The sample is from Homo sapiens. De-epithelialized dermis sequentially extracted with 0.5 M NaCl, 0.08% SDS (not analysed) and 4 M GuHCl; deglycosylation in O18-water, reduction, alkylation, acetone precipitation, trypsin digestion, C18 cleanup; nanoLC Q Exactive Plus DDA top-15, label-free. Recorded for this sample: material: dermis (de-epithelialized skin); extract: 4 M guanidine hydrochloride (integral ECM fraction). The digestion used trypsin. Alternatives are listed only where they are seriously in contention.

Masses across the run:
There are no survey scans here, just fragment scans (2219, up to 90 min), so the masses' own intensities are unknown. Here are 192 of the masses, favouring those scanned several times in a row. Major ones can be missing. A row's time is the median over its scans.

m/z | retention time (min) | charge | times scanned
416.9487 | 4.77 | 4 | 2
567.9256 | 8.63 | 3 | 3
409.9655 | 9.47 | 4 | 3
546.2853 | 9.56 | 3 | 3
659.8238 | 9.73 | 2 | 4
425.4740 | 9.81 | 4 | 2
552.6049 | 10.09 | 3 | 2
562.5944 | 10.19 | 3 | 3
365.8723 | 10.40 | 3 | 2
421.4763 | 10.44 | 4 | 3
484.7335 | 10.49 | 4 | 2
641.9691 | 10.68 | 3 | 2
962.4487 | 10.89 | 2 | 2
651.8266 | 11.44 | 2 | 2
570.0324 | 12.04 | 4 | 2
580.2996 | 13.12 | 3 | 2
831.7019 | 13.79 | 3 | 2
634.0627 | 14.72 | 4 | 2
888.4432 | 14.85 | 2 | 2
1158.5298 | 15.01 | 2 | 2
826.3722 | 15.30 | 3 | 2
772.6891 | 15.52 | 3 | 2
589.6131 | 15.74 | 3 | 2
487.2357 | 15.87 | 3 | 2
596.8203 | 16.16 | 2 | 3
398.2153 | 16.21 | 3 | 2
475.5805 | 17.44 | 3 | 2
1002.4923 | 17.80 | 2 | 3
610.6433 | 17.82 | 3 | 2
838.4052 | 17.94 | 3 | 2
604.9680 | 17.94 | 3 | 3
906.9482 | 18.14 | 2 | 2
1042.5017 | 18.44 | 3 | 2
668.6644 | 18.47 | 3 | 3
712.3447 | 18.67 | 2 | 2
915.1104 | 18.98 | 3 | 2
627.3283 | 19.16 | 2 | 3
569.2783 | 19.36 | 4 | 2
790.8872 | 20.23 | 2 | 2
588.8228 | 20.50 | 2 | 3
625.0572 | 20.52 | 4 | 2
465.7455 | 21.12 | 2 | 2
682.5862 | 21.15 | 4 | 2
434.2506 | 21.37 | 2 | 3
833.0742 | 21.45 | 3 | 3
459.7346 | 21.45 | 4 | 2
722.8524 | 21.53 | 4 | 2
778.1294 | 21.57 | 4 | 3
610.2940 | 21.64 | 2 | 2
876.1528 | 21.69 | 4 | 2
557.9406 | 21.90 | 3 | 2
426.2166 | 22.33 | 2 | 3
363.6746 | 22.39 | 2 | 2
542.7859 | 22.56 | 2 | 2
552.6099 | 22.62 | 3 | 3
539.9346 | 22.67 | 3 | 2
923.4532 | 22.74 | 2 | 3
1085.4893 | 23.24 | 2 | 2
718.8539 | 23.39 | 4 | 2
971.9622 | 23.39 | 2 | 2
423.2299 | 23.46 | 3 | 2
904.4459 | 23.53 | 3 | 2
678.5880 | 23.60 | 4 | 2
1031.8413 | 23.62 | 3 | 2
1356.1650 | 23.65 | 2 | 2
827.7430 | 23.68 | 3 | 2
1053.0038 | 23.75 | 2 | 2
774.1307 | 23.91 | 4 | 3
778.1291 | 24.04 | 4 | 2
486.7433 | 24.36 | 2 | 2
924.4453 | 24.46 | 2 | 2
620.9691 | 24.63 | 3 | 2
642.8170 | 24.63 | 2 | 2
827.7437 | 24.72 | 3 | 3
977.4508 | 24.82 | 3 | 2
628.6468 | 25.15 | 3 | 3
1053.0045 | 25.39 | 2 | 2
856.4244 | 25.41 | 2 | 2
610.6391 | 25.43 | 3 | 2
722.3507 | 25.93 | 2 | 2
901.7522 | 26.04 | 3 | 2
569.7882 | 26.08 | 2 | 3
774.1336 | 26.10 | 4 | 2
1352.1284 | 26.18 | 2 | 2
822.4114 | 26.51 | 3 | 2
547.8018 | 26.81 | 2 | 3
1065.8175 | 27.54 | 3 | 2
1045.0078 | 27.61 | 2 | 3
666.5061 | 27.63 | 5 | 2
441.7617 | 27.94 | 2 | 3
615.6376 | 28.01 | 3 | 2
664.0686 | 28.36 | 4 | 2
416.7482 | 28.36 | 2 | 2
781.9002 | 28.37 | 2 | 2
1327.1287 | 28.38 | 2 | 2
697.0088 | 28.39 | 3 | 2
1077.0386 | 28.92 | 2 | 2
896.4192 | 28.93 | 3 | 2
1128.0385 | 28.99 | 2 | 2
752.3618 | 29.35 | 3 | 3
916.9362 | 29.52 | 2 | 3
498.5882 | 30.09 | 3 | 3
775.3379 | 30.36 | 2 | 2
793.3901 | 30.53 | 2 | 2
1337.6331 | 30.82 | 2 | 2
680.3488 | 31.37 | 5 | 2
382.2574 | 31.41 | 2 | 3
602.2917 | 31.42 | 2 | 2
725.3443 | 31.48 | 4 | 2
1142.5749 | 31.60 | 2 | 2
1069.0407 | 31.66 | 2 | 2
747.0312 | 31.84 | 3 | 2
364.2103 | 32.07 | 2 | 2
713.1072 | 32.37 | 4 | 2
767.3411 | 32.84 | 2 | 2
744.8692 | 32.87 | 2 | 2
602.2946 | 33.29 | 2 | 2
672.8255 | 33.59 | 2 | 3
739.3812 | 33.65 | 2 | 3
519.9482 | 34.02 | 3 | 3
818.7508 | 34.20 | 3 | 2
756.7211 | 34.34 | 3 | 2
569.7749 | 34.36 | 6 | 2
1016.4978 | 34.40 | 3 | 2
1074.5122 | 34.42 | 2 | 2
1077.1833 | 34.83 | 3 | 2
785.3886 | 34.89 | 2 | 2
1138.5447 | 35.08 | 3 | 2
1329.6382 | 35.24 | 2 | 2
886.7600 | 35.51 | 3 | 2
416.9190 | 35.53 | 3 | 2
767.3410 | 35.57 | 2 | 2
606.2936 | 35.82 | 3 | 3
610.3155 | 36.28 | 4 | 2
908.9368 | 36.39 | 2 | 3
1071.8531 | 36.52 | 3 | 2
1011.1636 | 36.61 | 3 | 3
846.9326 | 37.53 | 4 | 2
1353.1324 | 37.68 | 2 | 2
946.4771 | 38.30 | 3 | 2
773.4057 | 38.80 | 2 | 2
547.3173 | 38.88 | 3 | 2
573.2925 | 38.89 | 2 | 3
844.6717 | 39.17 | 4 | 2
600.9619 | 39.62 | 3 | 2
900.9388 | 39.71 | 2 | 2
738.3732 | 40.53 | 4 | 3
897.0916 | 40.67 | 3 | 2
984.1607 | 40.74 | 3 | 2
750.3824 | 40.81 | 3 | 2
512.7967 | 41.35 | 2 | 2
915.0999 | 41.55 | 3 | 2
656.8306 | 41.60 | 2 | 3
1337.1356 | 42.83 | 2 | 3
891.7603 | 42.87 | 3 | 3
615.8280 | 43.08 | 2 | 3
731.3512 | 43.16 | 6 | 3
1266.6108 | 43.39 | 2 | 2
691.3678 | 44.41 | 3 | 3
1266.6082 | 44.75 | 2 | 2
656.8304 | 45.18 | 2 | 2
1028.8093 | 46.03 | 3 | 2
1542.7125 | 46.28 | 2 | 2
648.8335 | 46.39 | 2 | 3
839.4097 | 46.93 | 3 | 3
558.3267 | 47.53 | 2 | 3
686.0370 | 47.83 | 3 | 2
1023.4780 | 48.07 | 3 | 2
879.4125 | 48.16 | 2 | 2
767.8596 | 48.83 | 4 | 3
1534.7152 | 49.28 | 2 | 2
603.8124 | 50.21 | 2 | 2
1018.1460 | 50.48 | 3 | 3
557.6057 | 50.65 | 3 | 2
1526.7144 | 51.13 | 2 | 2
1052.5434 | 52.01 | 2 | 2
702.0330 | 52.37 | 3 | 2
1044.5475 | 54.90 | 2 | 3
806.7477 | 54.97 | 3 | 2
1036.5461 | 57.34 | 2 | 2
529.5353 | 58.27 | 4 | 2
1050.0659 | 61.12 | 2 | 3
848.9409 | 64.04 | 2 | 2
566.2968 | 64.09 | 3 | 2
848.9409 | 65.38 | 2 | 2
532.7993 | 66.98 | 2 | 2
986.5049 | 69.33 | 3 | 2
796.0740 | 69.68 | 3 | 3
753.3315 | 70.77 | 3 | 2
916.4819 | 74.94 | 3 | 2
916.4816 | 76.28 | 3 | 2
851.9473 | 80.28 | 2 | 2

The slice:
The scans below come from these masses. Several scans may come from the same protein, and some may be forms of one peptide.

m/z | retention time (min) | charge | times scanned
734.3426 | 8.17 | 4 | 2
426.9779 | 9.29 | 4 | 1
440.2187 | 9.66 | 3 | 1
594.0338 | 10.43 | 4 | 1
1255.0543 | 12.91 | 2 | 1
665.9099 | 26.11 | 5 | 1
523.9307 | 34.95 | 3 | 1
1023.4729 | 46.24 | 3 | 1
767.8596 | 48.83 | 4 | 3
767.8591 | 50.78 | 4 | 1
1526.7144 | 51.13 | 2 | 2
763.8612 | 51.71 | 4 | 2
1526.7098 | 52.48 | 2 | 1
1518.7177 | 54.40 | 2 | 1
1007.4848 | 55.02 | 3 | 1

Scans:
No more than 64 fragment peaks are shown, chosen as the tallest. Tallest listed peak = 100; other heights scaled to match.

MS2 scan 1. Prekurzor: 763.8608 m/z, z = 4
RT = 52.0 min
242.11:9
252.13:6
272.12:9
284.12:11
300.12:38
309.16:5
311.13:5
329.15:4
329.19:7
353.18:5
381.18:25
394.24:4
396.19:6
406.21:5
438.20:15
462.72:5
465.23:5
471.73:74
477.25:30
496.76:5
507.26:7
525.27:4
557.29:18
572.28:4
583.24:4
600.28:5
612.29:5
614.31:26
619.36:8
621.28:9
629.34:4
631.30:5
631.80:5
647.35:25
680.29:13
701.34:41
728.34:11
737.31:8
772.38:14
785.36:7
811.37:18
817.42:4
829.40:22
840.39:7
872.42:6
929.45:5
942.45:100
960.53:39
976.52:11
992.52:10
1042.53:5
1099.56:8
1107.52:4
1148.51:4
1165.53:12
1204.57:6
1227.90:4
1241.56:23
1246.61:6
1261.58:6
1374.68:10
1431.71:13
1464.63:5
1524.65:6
Matched peaks: 329.19 [y3 +GPR], 557.29 [y5 +PM], 614.31 [y6 +G], 701.34 [y7 +S], 772.38 [y8 +A], 829.40 [y9 +G], 942.45 [y10 +P[Oxidation]], 471.73 [y10 2+], 1241.56 [y13 +P[Oxidation]GE], 621.28 [y13 2+], 811.37 [y17 2+], 647.35 [b8], 817.42 [b10 +P[Oxidation]G], 1042.53 [b12 +PQ], 1099.56 [b13 +G], 1246.61 [b14 +F], 1374.68 [b15 +Q], 1431.71 [b16 +G], 462.72 [y10-H2O 2+], 629.34 [b8-H2O], 619.36 [a8], 242.11 [int. GAP[Oxidation]], 252.13 [int. PGP], 284.12 [int. PGE], 300.12 [int. GEP[Oxidation]], 309.16 [int. GPPG], 329.15 [int. P[Oxidation]GAS], 381.18 [int. PPGE], 396.19 [int. P[Oxidation]GPQ], 406.21 [int. PGPPG], 477.25 [int. PGPPGA], 600.28 [int. P[Oxidation]GPQGF]
Ranked matches:
1. GLPGPPGAP[Oxidation]GPQGFQGPPGEP[Oxidation]GEP[Oxidation]GASGPMGPR (prob. 70%)

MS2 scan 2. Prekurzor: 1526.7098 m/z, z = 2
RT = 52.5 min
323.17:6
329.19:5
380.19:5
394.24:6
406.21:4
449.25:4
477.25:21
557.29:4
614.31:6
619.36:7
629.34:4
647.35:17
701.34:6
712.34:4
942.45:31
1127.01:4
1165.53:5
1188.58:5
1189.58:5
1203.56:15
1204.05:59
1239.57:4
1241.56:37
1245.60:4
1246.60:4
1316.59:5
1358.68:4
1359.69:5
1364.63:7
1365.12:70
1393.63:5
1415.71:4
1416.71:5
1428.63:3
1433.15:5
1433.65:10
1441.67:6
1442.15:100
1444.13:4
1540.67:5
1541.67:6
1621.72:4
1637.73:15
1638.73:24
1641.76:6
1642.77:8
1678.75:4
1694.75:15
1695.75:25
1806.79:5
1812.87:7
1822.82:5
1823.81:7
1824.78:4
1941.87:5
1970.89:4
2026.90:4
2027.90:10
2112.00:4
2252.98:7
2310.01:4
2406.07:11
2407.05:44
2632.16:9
Matched peaks: 329.19 [y3 +GPR], 557.29 [y5 +PM], 614.31 [y6 +G], 701.34 [y7 +S], 942.45 [y10 +P[Oxidation]GA], 1241.56 [y13 +P[Oxidation]GE], 1540.67 [y16 +P[Oxidation]GE], 1637.73 [y17 +P], 1694.75 [y18 +G], 1822.82 [y19 +Q], 2026.90 [y21 +GF], 2406.07 [y25], 1364.63 [y29 2+], 1441.67 [y31 2+ +PG], 647.35 [b8], 1358.68 [b15], 1415.71 [b16 +G], 1433.15 [y31-NH3 2+], 629.34 [b8-H2O], 619.36 [a8], 323.17 [int. PPGA], 380.19 [int. PGPQ], 406.21 [int. PGPPG], 477.25 [int. PGPPGA], 1359.69 [b15 13C], 1416.71 [b16 13C], 1433.65 [y31-NH3 2+ 13C], 1541.67 [y16 13C], 1638.73 [y17 13C], 1695.75 [y18 13C], 1823.81 [y19 13C], 2027.90 [y21 13C]
Ranked matches:
1. GLPGPPGAPGPQGFQGPP[Oxidation]GEP[Oxidation]GEP[Oxidation]GASGPMGPR (prob. 40%)

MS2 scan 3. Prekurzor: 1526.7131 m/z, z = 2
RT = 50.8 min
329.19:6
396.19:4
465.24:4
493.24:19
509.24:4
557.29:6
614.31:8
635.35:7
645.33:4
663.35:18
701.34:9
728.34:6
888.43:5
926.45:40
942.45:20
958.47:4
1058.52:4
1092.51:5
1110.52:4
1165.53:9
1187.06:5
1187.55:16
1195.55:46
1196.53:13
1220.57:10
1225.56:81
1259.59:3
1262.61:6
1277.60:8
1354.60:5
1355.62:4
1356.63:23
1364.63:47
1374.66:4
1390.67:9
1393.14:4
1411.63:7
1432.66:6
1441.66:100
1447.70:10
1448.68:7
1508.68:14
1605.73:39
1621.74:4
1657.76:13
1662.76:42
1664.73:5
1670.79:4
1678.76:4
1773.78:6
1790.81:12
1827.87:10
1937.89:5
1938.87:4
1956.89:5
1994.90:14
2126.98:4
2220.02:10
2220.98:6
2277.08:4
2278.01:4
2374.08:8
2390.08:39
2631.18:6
Matched peaks: 329.19 [y3 +GPR], 557.29 [y5 +PM], 614.31 [y6 +G], 701.34 [y7 +S], 926.45 [y10 +PGA], 1225.56 [y13 +P[Oxidation]GE], 1354.60 [y14 +E], 1411.63 [y15 +G], 1508.68 [y16 +P], 1605.73 [y17 +P], 1662.76 [y18 +G], 1790.81 [y19 +Q], 1937.89 [y20 +F], 1994.90 [y21 +G], 2220.02 [y23 +PQ], 1110.52 [y23 2+], 2390.08 [y25 +P[Oxidation]G], 1195.55 [y25 2+], 1259.59 [y27 2+ +GA], 2631.18 [y28 +P[Oxidation]], 1364.63 [y29 2+ +P], 1393.14 [y30 2+ +G], 1441.66 [y31 2+ +P], 663.35 [b8], 1058.52 [b12], 1262.61 [b14 +GF], 1390.67 [b15 +Q], 1447.70 [b16 +G], 1827.87 [b20], 2126.98 [b23 +P[Oxidation]GE], 1773.78 [y19-NH3], 1355.62 [y29-H2O 2+], 1432.66 [y31-H2O 2+], 645.33 [b8-H2O], 635.35 [a8], 396.19 [int. P[Oxidation]GPQ], 493.24 [int. PGPP[Oxidation]GA]
Ranked matches:
1. GLPGPP[Oxidation]GAP[Oxidation]GPQGFQGPPGEP[Oxidation]GEPGASGPMGPR (prob. 65%)

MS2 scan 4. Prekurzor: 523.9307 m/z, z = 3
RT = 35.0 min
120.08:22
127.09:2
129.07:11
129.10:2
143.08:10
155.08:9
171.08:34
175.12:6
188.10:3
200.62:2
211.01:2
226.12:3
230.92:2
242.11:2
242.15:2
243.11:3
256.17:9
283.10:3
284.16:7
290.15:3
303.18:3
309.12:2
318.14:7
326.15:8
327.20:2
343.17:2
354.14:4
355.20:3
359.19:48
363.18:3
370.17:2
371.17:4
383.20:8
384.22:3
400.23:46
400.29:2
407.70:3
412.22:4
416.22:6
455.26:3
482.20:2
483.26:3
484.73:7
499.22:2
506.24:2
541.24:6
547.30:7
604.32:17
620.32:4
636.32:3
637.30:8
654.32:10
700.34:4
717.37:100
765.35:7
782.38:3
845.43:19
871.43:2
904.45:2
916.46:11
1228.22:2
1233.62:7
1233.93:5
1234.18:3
Matched peaks: 175.12 [y1 +R], 303.18 [y3 +GA], 400.23 [y4 +P], 200.62 [y4 2+], 547.30 [y5 +F], 604.32 [y6 +G], 717.37 [y7 +P[Oxidation]], 359.19 [y7 2+], 845.43 [y9 +GA], 916.46 [y10 +A], 129.07 [b2 +GA], 243.11 [b3 +N], 371.17 [b5 +GA], 541.24 [b7 +P[Oxidation]G], 654.32 [b8 +I], 782.38 [b10 +AG], 383.20 [y4-NH3], 700.34 [y7-NH3], 283.10 [b4-NH3], 354.14 [b5-NH3], 637.30 [b8-NH3], 765.35 [b10-NH3], 343.17 [a5], 127.09 [int. PG-CO], 143.08 [int. P[Oxidation]G-CO], 155.08 [int. PG], 171.08 [int. P[Oxidation]G], 226.12 [int. PGA], 242.11 [int. GAP[Oxidation]], 242.15 [int. GIA], 284.16 [int. P[Oxidation]GI], 318.14 [int. P[Oxidation]GF], 355.20 [int. AP[Oxidation]GI], 412.22 [int. P[Oxidation]GIAG], 483.26 [int. P[Oxidation]GIAGA], 120.08 [imm. F]
Ranked matches:
1. GANGAP[Oxidation]GIAGAP[Oxidation]GFPGAR (prob. 75%)

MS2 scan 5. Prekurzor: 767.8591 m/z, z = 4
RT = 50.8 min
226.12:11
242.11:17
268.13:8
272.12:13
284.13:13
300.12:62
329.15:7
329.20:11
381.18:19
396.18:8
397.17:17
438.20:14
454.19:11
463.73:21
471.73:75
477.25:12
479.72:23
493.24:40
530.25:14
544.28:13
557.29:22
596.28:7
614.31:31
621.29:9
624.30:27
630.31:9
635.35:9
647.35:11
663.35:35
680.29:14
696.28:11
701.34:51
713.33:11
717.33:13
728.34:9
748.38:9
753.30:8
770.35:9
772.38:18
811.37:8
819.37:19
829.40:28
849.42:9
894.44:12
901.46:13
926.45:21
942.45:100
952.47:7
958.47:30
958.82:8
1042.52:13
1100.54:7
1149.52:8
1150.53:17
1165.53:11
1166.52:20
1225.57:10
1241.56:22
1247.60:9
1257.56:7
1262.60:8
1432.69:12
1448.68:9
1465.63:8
Matched peaks: 329.20 [y3 +GPR], 557.29 [y5 +PM], 614.31 [y6 +G], 701.34 [y7 +S], 772.38 [y8 +A], 829.40 [y9 +G], 942.45 [y10 +P[Oxidation]], 471.73 [y10 2+], 1241.56 [y13 +P[Oxidation]GE], 621.29 [y13 2+], 819.37 [y17 2+], 663.35 [b8], 635.35 [a8], 226.12 [int. PGA], 242.11 [int. P[Oxidation]GA], 268.13 [int. P[Oxidation]GP], 300.12 [int. P[Oxidation]GE], 329.15 [int. P[Oxidation]GAS], 397.17 [int. PP[Oxidation]GE], 477.25 [int. PPGAPG], 493.24 [int. P[Oxidation]GPPGA]
Ranked matches:
1. GLP[Oxidation]GPPGAPGPQGFQGPP[Oxidation]GEP[Oxidation]GEP[Oxidation]GASGPMGPR (prob. 10%)
2. GLPGPP[Oxidation]GAPGPQGFQGPP[Oxidation]GEP[Oxidation]GEP[Oxidation]GASGPMGPR (prob. 10%)
3. GLP[Oxidation]GPPGAP[Oxidation]GPQGFQGPPGEP[Oxidation]GEP[Oxidation]GASGPMGPR (prob. 10%)
Same sequence; the site is what is uncertain.

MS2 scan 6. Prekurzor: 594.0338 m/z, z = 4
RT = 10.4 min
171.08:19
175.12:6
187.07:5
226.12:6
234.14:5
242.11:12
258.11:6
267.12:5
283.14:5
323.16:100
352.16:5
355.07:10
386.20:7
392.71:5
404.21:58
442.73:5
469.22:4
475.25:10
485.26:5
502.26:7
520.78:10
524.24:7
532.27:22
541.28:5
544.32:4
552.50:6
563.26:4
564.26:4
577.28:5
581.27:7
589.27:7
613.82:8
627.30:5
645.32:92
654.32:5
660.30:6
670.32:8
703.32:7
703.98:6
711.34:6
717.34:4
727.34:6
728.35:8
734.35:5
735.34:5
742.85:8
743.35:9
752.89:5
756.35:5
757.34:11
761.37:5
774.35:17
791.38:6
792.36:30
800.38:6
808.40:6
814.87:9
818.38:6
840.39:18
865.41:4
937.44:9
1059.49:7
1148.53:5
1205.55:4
Matched peaks: 234.14 [y2 +SK], 404.21 [y4 +P[Oxidation]G], 475.25 [y5 +A], 532.27 [y6 +G], 645.32 [y7 +P[Oxidation]], 323.16 [y7 2+], 742.85 [y16 2+], 791.38 [y17 2+ +P], 711.34 [y24 3+], 242.11 [b3 +GPS], 524.24 [b6 +GPQ], 581.27 [b7 +G], 735.34 [b9 +PG], 792.36 [b10 +G], 1059.49 [b13 +PP[Oxidation]G], 728.35 [b17 2+], 800.38 [b19 2+ +SG], 386.20 [y4-H2O], 627.30 [y7-H2O], 756.35 [y8-H2O], 757.34 [y8-NH3], 563.26 [b7-H2O], 660.30 [b8-H2O], 717.34 [b9-H2O], 171.08 [int. P[Oxidation]G], 187.07 [int. GE], 226.12 [int. PQ], 258.11 [int. P[Oxidation]GS], 283.14 [int. GPQ], 743.35 [y16 2+ 13C]
Ranked matches:
1. GPSGPQGPGGPP[Oxidation]GPKGNSGEP[Oxidation]GAP[Oxidation]GSK (prob. 65%)

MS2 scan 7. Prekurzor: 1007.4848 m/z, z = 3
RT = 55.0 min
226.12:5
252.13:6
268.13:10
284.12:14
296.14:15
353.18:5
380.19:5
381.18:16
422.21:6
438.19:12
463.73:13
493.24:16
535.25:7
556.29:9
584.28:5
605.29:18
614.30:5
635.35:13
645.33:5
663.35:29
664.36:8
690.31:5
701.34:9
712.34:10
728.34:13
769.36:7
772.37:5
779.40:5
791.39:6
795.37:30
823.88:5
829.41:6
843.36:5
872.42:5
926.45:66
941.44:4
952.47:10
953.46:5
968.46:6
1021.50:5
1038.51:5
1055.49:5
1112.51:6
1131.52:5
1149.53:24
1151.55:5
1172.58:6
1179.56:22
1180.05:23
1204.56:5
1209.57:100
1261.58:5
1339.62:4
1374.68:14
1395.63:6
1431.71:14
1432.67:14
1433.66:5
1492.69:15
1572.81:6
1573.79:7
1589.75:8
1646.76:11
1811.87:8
Matched peaks: 614.30 [y6], 701.34 [y7 +S], 772.37 [y8 +A], 926.45 [y10 +PG], 463.73 [y10 2+], 1055.49 [y11 +E], 1112.51 [y12 +G], 1209.57 [y13 +P], 605.29 [y13 2+], 1395.63 [y15 +GE], 1492.69 [y16 +P], 1589.75 [y17 +P], 795.37 [y17 2+], 1646.76 [y18 +G], 823.88 [y18 2+], 663.35 [b8], 1374.68 [b15], 1431.71 [b16 +G], 1811.87 [b20], 645.33 [b8-H2O], 635.35 [a8], 226.12 [int. PQ], 252.13 [int. GPP], 268.13 [int. P[Oxidation]GP], 284.12 [int. PGE], 380.19 [int. PGPQ], 381.18 [int. PPGE], 422.21 [int. P[Oxidation]GPPG], 438.19 [int. PGEPG], 535.25 [int. PPGEPG], 584.28 [int. PGPQGF]
Ranked matches:
1. GLP[Oxidation]GPPGAPGPQGFQGPPGEPGEPGASGPMGPR (prob. 20%)
2. GLPGPP[Oxidation]GAPGPQGFQGPPGEPGEPGASGPMGPR (prob. 20%)
Same sequence; the site is what is uncertain.

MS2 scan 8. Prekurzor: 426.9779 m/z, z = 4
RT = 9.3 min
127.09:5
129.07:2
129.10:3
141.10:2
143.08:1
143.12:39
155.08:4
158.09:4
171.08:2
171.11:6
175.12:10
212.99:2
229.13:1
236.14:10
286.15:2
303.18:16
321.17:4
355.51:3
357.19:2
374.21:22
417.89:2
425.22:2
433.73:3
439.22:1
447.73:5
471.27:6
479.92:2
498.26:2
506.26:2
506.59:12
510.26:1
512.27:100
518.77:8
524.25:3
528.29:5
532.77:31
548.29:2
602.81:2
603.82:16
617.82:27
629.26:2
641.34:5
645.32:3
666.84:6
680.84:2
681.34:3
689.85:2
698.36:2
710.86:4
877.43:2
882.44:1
Matched peaks: 175.12 [y1 +R], 303.18 [y3 +GA], 374.21 [y4 +A], 471.27 [y5 +P], 236.14 [y5 2+], 528.29 [y6 +G], 641.34 [y7 +P[Oxidation]], 321.17 [y7 2+], 882.44 [y10 +P[Oxidation]GA], 548.29 [y12 2+ +GR], 417.89 [y13 3+ +R], 479.92 [y15 3+ +GE], 512.27 [y16 3+ +P], 171.11 [b2 +GL], 617.82 [b13 2+], 158.09 [y1-NH3], 229.13 [y2-NH3], 286.15 [y3-NH3], 357.19 [y4-NH3], 710.86 [y15-NH3 2+], 143.12 [a2], 127.09 [int. PG-CO], 129.07 [int. GA], 143.08 [int. P[Oxidation]G-CO], 155.08 [int. PG], 171.08 [int. P[Oxidation]G]
Ranked matches:
1. GLPGERGRP[Oxidation]GAP[Oxidation]GPAGAR (prob. 35%)

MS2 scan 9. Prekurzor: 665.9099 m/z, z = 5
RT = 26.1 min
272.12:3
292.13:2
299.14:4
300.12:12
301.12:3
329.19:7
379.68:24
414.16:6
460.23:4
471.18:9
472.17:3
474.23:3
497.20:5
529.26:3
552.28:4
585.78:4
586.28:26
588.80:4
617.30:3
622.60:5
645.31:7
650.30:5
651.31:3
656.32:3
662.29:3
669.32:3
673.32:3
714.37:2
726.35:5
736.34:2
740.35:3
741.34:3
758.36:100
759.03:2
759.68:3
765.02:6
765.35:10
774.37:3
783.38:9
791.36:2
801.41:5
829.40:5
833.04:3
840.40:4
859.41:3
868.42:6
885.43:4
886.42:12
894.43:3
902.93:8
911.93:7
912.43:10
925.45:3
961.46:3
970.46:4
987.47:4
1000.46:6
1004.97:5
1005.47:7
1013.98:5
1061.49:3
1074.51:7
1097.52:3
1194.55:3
Matched peaks: 329.19 [y3 +GPR], 460.23 [y4 +M], 645.31 [y6 +GQ], 758.36 [y7 +P[Oxidation]], 379.68 [y7 2+], 829.40 [y8 +A], 886.42 [y9 +G], 1000.46 [y10 +N], 292.13 [b3 +GFS], 1005.47 [b11], 651.31 [b15 2+], 885.43 [b20 2+], 970.46 [b22 2+ +P[Oxidation]G], 1013.98 [b23 2+ +S], 833.04 [b28 3+], 741.34 [y7-NH3], 961.46 [b22-H2O 2+], 1004.97 [b23-H2O 2+], 1061.49 [b24-H2O 2+], 299.14 [int. P[Oxidation]GQ], 300.12 [int. GEP[Oxidation]], 414.16 [int. P[Oxidation]GEN], 471.18 [int. P[Oxidation]GENG]
Ranked matches:
1. GFSGLDGAKGDAGPAGPKGEP[Oxidation]GSP[Oxidation]GENGAP[Oxidation]GQMGPR (prob. 40%)

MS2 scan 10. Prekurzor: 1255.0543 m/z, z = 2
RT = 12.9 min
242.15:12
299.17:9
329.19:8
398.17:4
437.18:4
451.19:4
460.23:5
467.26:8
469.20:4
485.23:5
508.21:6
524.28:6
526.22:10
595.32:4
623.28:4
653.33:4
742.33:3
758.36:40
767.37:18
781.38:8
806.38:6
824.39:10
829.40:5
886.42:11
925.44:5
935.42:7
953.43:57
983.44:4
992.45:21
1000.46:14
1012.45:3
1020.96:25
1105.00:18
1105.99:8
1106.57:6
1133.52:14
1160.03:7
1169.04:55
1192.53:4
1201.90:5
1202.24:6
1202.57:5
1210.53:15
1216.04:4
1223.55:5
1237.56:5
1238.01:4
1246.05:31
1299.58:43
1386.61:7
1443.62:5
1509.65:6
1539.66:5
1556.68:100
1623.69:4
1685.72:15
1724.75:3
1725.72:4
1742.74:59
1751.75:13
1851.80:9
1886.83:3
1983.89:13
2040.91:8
Matched peaks: 329.19 [y3 +GPR], 460.23 [y4 +M], 758.36 [y7 +P[Oxidation]GQ], 829.40 [y8 +A], 886.42 [y9 +G], 1000.46 [y10 +N], 1299.58 [y13 +P[Oxidation]GE], 1386.61 [y14 +S], 1443.62 [y15 +G], 1556.68 [y16 +P[Oxidation]], 1685.72 [y17 +E], 1742.74 [y18 +G], 1983.89 [y20 +P[Oxidation]K], 992.45 [y20 2+], 2040.91 [y21 +G], 1020.96 [y21 2+], 1105.00 [y23 2+ +PA], 1133.52 [y24 2+ +G], 1169.04 [y25 2+ +A], 398.17 [b5], 469.20 [b6 +A], 526.22 [b7 +G], 767.37 [b9 +P[Oxidation]K], 824.39 [b10 +G], 953.43 [b11 +E], 1210.53 [b14 +P[Oxidation]GS], 1509.65 [b17 +P[Oxidation]GE], 1623.69 [b18 +N], 1751.75 [b20 +GA], 983.44 [y10-NH3], 1539.66 [y16-NH3], 1725.72 [y18-NH3], 1012.45 [y21-NH3 2+], 1160.03 [y25-H2O 2+], 508.21 [b7-H2O], 806.38 [b10-H2O], 935.42 [b11-H2O], 1192.53 [b14-H2O], 925.44 [a11], 1246.05 [p-H2O 2+], 242.15 [int. P[Oxidation]K], 299.17 [int. GP[Oxidation]K], 467.26 [int. PAGP[Oxidation]K], 524.28 [int. PAGP[Oxidation]KG]
Ranked matches:
1. GDAGPAGP[Oxidation]KGEP[Oxidation]GSP[Oxidation]GENGAP[Oxidation]GQMGPR (prob. 75%)

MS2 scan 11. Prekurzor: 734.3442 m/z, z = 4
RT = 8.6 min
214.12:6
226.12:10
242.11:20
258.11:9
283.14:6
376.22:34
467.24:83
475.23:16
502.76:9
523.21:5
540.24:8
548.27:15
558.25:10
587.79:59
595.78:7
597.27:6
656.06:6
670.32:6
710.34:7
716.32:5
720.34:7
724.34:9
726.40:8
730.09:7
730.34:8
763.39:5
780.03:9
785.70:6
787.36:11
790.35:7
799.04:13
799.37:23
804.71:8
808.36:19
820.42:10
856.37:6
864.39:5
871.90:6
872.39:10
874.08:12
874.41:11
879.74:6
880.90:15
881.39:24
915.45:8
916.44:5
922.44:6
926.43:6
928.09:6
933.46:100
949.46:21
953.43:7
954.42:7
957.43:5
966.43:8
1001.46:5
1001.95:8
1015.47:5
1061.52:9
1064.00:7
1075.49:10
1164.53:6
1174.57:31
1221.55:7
Matched peaks: 376.22 [y4], 548.27 [y6 +GD], 763.39 [y8 +SK], 820.42 [y9 +G], 933.46 [y10 +P[Oxidation]], 467.24 [y10 2+], 502.76 [y11 2+ +A], 1061.52 [y12 +G], 1174.57 [y13 +P[Oxidation]], 587.79 [y13 2+], 724.34 [y16 2+ +SGE], 1015.47 [y22 2+], 1064.00 [y23 2+ +P], 780.03 [y26 3+ +PGG], 799.04 [y27 3+ +G], 242.11 [b3 +GPS], 540.24 [b6 +GP[Oxidation]Q], 597.27 [b7 +G], 808.36 [b10 +PGG], 1075.49 [b13 +PP[Oxidation]G], 880.90 [b20 2+], 1001.46 [b23 2+ +P[Oxidation]GA], 915.45 [y10-H2O], 916.44 [y10-NH3], 523.21 [b6-NH3], 790.35 [b10-H2O], 871.90 [b20-H2O 2+], 872.39 [b20-NH3 2+], 957.43 [b22-NH3 2+], 214.12 [a3], 730.09 [p-NH3 4+], 258.11 [int. SGP[Oxidation]], 283.14 [int. QGP], 558.25 [int. P[Oxidation]GSKGD], 730.34 [p-NH3 4+ 13C], 799.37 [y27 3+ 13C]
Ranked matches:
1. GPSGP[Oxidation]QGPGGPP[Oxidation]GP[Oxidation]KGNSGEP[Oxidation]GAP[Oxidation]GSKGDTGAK (prob. 10%)
2. GP[Oxidation]SGPQGPGGPP[Oxidation]GP[Oxidation]KGNSGEP[Oxidation]GAP[Oxidation]GSKGDTGAK (prob. 10%)
3. GPSGP[Oxidation]QGPGGP[Oxidation]P[Oxidation]GPKGNSGEP[Oxidation]GAP[Oxidation]GSKGDTGAK (prob. 5%)
Same sequence; the site is what is uncertain.

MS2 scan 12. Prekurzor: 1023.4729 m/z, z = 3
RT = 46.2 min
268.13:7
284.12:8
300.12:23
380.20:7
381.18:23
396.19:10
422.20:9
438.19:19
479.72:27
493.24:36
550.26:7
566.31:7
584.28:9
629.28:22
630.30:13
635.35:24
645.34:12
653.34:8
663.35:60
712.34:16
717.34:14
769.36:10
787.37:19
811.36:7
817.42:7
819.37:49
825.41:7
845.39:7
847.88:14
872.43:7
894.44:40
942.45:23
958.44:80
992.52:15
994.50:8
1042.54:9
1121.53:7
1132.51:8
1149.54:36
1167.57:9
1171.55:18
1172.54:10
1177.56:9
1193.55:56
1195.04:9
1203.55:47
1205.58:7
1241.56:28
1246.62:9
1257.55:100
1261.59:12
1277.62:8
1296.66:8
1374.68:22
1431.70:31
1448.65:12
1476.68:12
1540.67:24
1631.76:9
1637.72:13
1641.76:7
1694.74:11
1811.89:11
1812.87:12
Matched peaks: 630.30 [y6], 717.34 [y7 +S], 845.39 [y9 +GA], 958.44 [y10 +P[Oxidation]], 479.72 [y10 2+], 1257.55 [y13 +P[Oxidation]GE], 629.28 [y13 2+], 1540.67 [y16 +PGE], 1637.72 [y17 +P], 819.37 [y17 2+], 1694.74 [y18 +G], 847.88 [y18 2+], 1203.55 [y25 2+], 663.35 [b8], 817.42 [b10 +PG], 1042.54 [b12 +PQ], 1246.62 [b14 +GF], 1374.68 [b15 +Q], 1431.70 [b16 +G], 1811.89 [b20], 645.34 [b8-H2O], 635.35 [a8], 268.13 [int. P[Oxidation]GP], 284.12 [int. PGE], 300.12 [int. GEP[Oxidation]], 380.20 [int. PGPQ], 381.18 [int. PPGE], 493.24 [int. P[Oxidation]GPPGA], 584.28 [int. PGPQGF]
Ranked matches:
1. GLP[Oxidation]GPPGAPGPQGFQGPPGEP[Oxidation]GEP[Oxidation]GASGP[Oxidation]MGPR (prob. 15%)
2. GLPGPP[Oxidation]GAPGPQGFQGPPGEP[Oxidation]GEP[Oxidation]GASGP[Oxidation]MGPR (prob. 15%)
Same sequence; the site is what is uncertain.

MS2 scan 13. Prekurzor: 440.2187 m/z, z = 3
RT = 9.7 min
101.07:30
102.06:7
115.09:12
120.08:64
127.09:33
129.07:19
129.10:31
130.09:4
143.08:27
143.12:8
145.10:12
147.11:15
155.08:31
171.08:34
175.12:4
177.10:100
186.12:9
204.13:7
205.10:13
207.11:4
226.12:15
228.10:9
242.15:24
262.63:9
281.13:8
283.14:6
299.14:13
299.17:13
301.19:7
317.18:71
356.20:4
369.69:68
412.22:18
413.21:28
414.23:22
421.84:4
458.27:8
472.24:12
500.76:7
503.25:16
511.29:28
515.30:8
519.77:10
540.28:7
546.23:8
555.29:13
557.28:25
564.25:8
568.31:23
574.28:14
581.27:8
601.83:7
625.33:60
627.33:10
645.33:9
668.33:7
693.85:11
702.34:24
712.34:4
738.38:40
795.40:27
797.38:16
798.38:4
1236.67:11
Matched peaks: 147.11 [y1 +K], 301.19 [y3 +GP], 414.23 [y4 +P[Oxidation]], 511.29 [y5 +P], 568.31 [y6 +G], 625.33 [y7 +G], 738.38 [y8 +P[Oxidation]], 369.69 [y8 2+], 795.40 [y9 +G], 155.08 [b2 +GP], 299.14 [b4 +SG], 581.27 [b7 +PQG], 129.10 [y1-H2O], 130.09 [y1-NH3], 281.13 [b4-H2O], 564.25 [b7-NH3], 127.09 [a2], 228.10 [int. GP[Oxidation]G], 283.14 [int. GPQ], 101.07 [imm. Q]
Ranked matches:
1. GPSGPQGP[Oxidation]GGPP[Oxidation]GPK (prob. 55%)
2. GPSGPQGP[Oxidation]GGPPGP[Oxidation]K (prob. 20%)
Same sequence; the site is what is uncertain.

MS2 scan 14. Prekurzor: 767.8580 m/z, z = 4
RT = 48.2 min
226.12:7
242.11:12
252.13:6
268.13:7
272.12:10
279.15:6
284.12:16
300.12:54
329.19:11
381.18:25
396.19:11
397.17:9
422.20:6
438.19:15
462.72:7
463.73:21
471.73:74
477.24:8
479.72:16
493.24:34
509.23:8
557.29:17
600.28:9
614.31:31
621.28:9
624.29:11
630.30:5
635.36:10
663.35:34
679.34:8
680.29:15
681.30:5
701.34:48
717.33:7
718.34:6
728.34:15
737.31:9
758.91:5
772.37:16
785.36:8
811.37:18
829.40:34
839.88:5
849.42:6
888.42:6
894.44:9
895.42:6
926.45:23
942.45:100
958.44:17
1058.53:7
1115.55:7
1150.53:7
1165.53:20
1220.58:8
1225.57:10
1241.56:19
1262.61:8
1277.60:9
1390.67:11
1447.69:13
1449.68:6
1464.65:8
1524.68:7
Matched peaks: 329.19 [y3 +GPR], 557.29 [y5 +PM], 279.15 [y5 2+], 614.31 [y6 +G], 701.34 [y7 +S], 772.37 [y8 +A], 829.40 [y9 +G], 942.45 [y10 +P[Oxidation]], 471.73 [y10 2+], 1241.56 [y13 +P[Oxidation]GE], 621.28 [y13 2+], 1524.68 [y16 +PGE], 811.37 [y17 2+ +P], 839.88 [y18 2+ +G], 663.35 [b8], 1058.53 [b12], 1115.55 [b13 +G], 1262.61 [b14 +F], 1390.67 [b15 +Q], 1447.69 [b16 +G], 462.72 [y10-H2O 2+], 226.12 [int. PQ], 242.11 [int. GAP[Oxidation]], 252.13 [int. GPP], 268.13 [int. P[Oxidation]GP], 284.12 [int. PGE], 300.12 [int. GEP[Oxidation]], 381.18 [int. PPGE], 396.19 [int. P[Oxidation]GPQ], 397.17 [int. PGEP[Oxidation]], 422.20 [int. P[Oxidation]GPPG], 493.24 [int. P[Oxidation]GPPGA], 600.28 [int. P[Oxidation]GPQGF]
Ranked matches:
1. GLP[Oxidation]GPPGAP[Oxidation]GPQGFQGPPGEP[Oxidation]GEP[Oxidation]GASGPMGPR (prob. 70%)

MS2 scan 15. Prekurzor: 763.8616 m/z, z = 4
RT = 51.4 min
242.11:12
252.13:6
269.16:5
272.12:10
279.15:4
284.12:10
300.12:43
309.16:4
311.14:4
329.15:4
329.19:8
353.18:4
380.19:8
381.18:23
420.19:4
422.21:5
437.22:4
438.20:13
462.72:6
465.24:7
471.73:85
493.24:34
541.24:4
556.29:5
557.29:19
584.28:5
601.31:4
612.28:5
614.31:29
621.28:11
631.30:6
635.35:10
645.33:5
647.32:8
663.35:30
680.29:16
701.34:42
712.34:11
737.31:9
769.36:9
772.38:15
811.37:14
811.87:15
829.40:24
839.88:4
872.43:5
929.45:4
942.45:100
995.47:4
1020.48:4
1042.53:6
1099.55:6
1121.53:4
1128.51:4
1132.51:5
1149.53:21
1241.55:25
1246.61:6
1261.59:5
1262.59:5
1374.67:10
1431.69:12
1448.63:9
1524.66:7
Matched peaks: 329.19 [y3 +GPR], 557.29 [y5 +PM], 279.15 [y5 2+], 614.31 [y6 +G], 701.34 [y7 +S], 772.38 [y8 +A], 829.40 [y9 +G], 942.45 [y10 +P[Oxidation]], 471.73 [y10 2+], 1128.51 [y12 +GE], 1241.55 [y13 +P[Oxidation]], 621.28 [y13 2+], 1524.66 [y16 +PGE], 811.37 [y17 2+ +P], 839.88 [y18 2+ +G], 663.35 [b8], 1042.53 [b12], 1099.55 [b13 +G], 1246.61 [b14 +F], 1374.67 [b15 +Q], 1431.69 [b16 +G], 462.72 [y10-H2O 2+], 612.28 [y13-H2O 2+], 645.33 [b8-H2O], 635.35 [a8], 242.11 [int. P[Oxidation]GA], 252.13 [int. GPP], 284.12 [int. PGE], 300.12 [int. GEP[Oxidation]], 309.16 [int. GPPG], 329.15 [int. P[Oxidation]GAS], 380.19 [int. PGPQ], 381.18 [int. PPGE], 422.21 [int. P[Oxidation]GPPG], 437.22 [int. PGPQG], 493.24 [int. P[Oxidation]GPPGA], 584.28 [int. PGPQGF], 811.87 [y17 2+ 13C]
Ranked matches:
1. GLP[Oxidation]GPPGAPGPQGFQGPPGEP[Oxidation]GEP[Oxidation]GASGPMGPR (prob. 35%)
2. GLPGPP[Oxidation]GAPGPQGFQGPPGEP[Oxidation]GEP[Oxidation]GASGPMGPR (prob. 35%)
Same sequence; the site is what is uncertain.

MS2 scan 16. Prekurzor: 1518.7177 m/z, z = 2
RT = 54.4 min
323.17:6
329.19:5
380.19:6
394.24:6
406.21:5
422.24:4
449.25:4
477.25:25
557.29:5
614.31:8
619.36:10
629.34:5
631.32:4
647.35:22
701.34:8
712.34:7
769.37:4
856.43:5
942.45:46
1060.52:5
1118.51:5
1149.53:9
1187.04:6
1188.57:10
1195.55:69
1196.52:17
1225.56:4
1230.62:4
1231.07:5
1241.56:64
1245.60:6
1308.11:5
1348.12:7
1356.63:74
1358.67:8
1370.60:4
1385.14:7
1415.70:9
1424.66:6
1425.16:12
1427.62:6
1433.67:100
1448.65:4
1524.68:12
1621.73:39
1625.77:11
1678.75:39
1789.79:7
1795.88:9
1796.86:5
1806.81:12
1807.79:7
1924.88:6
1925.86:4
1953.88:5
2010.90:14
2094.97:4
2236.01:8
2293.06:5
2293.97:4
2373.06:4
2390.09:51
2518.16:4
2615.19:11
Matched peaks: 329.19 [y3 +GPR], 557.29 [y5 +PM], 614.31 [y6 +G], 701.34 [y7 +S], 942.45 [y10 +P[Oxidation]GA], 1241.56 [y13 +P[Oxidation]GE], 1370.60 [y14 +E], 1427.62 [y15 +G], 1524.68 [y16 +P], 1621.73 [y17 +P], 1678.75 [y18 +G], 1806.81 [y19 +Q], 1953.88 [y20 +F], 2010.90 [y21 +G], 2236.01 [y23 +PQ], 1118.51 [y23 2+], 2390.09 [y25 +PG], 1195.55 [y25 2+], 1231.07 [y26 2+ +A], 2518.16 [y27 +G], 2615.19 [y28 +P], 1308.11 [y28 2+], 1356.63 [y29 2+ +P], 1385.14 [y30 2+ +G], 1433.67 [y31 2+ +P], 422.24 [b5], 647.35 [b8 +PGA], 1230.62 [b14], 1358.67 [b15 +Q], 1415.70 [b16 +G], 1795.88 [b20], 2094.97 [b23 +P[Oxidation]GE], 1789.79 [y19-NH3], 2373.06 [y25-NH3], 1187.04 [y25-NH3 2+], 1348.12 [y29-NH3 2+], 1424.66 [y31-H2O 2+], 1425.16 [y31-NH3 2+], 629.34 [b8-H2O], 394.24 [a5], 619.36 [a8], 323.17 [int. PPGA], 380.19 [int. PGPQ], 406.21 [int. PGPPG], 477.25 [int. PGPPGA]
Ranked matches:
1. GLPGPPGAPGPQGFQGPPGEP[Oxidation]GEP[Oxidation]GASGPMGPR (prob. 70%)

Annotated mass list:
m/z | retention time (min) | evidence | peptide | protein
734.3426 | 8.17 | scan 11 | GPSGP[Oxidation]QGPGGPP[Oxidation]GP[Oxidation]KGNSGEP[Oxidation]GAP[Oxidation]GSKGDTGAK (only a guess) | COL1A1, if the peptide is right
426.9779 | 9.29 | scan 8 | GLPGERGRP[Oxidation]GAP[Oxidation]GPAGAR (only a guess) | COL1A1, if the peptide is right
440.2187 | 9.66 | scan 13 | GPSGPQGP[Oxidation]GGPP[Oxidation]GPK (uncertain) | COL1A1, if the peptide is right
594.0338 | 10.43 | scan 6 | GPSGPQGPGGPP[Oxidation]GPKGNSGEP[Oxidation]GAP[Oxidation]GSK (uncertain) | COL1A1, if the peptide is right
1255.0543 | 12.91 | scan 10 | GDAGPAGP[Oxidation]KGEP[Oxidation]GSP[Oxidation]GENGAP[Oxidation]GQMGPR (uncertain) | COL1A1, if the peptide is right
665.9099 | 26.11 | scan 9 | GFSGLDGAKGDAGPAGPKGEP[Oxidation]GSP[Oxidation]GENGAP[Oxidation]GQMGPR (only a guess) | COL1A1, if the peptide is right
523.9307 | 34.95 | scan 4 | GANGAP[Oxidation]GIAGAP[Oxidation]GFPGAR (uncertain) | COL1A1, if the peptide is right
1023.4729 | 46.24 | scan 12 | GLP[Oxidation]GPPGAPGPQGFQGPPGEP[Oxidation]GEP[Oxidation]GASGP[Oxidation]MGPR (only a guess) | COL1A1, if the peptide is right
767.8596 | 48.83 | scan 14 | GLP[Oxidation]GPPGAP[Oxidation]GPQGFQGPPGEP[Oxidation]GEP[Oxidation]GASGPMGPR (uncertain) | COL1A1, if the peptide is right
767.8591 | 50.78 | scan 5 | GLP[Oxidation]GPPGAPGPQGFQGPP[Oxidation]GEP[Oxidation]GEP[Oxidation]GASGPMGPR (only a guess) | COL1A1, if the peptide is right
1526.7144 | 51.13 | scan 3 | GLPGPP[Oxidation]GAP[Oxidation]GPQGFQGPPGEP[Oxidation]GEPGASGPMGPR (uncertain) | COL1A1, if the peptide is right
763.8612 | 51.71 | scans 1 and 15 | GLPGPPGAP[Oxidation]GPQGFQGPPGEP[Oxidation]GEP[Oxidation]GASGPMGPR (uncertain) | COL1A1, if the peptide is right
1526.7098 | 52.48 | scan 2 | GLPGPPGAPGPQGFQGPP[Oxidation]GEP[Oxidation]GEP[Oxidation]GASGPMGPR (only a guess) | COL1A1, if the peptide is right
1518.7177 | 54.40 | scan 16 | GLPGPPGAPGPQGFQGPPGEP[Oxidation]GEP[Oxidation]GASGPMGPR (uncertain) | COL1A1, if the peptide is right
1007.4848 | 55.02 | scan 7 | GLP[Oxidation]GPPGAPGPQGFQGPPGEPGEPGASGPMGPR (only a guess) | COL1A1, if the peptide is right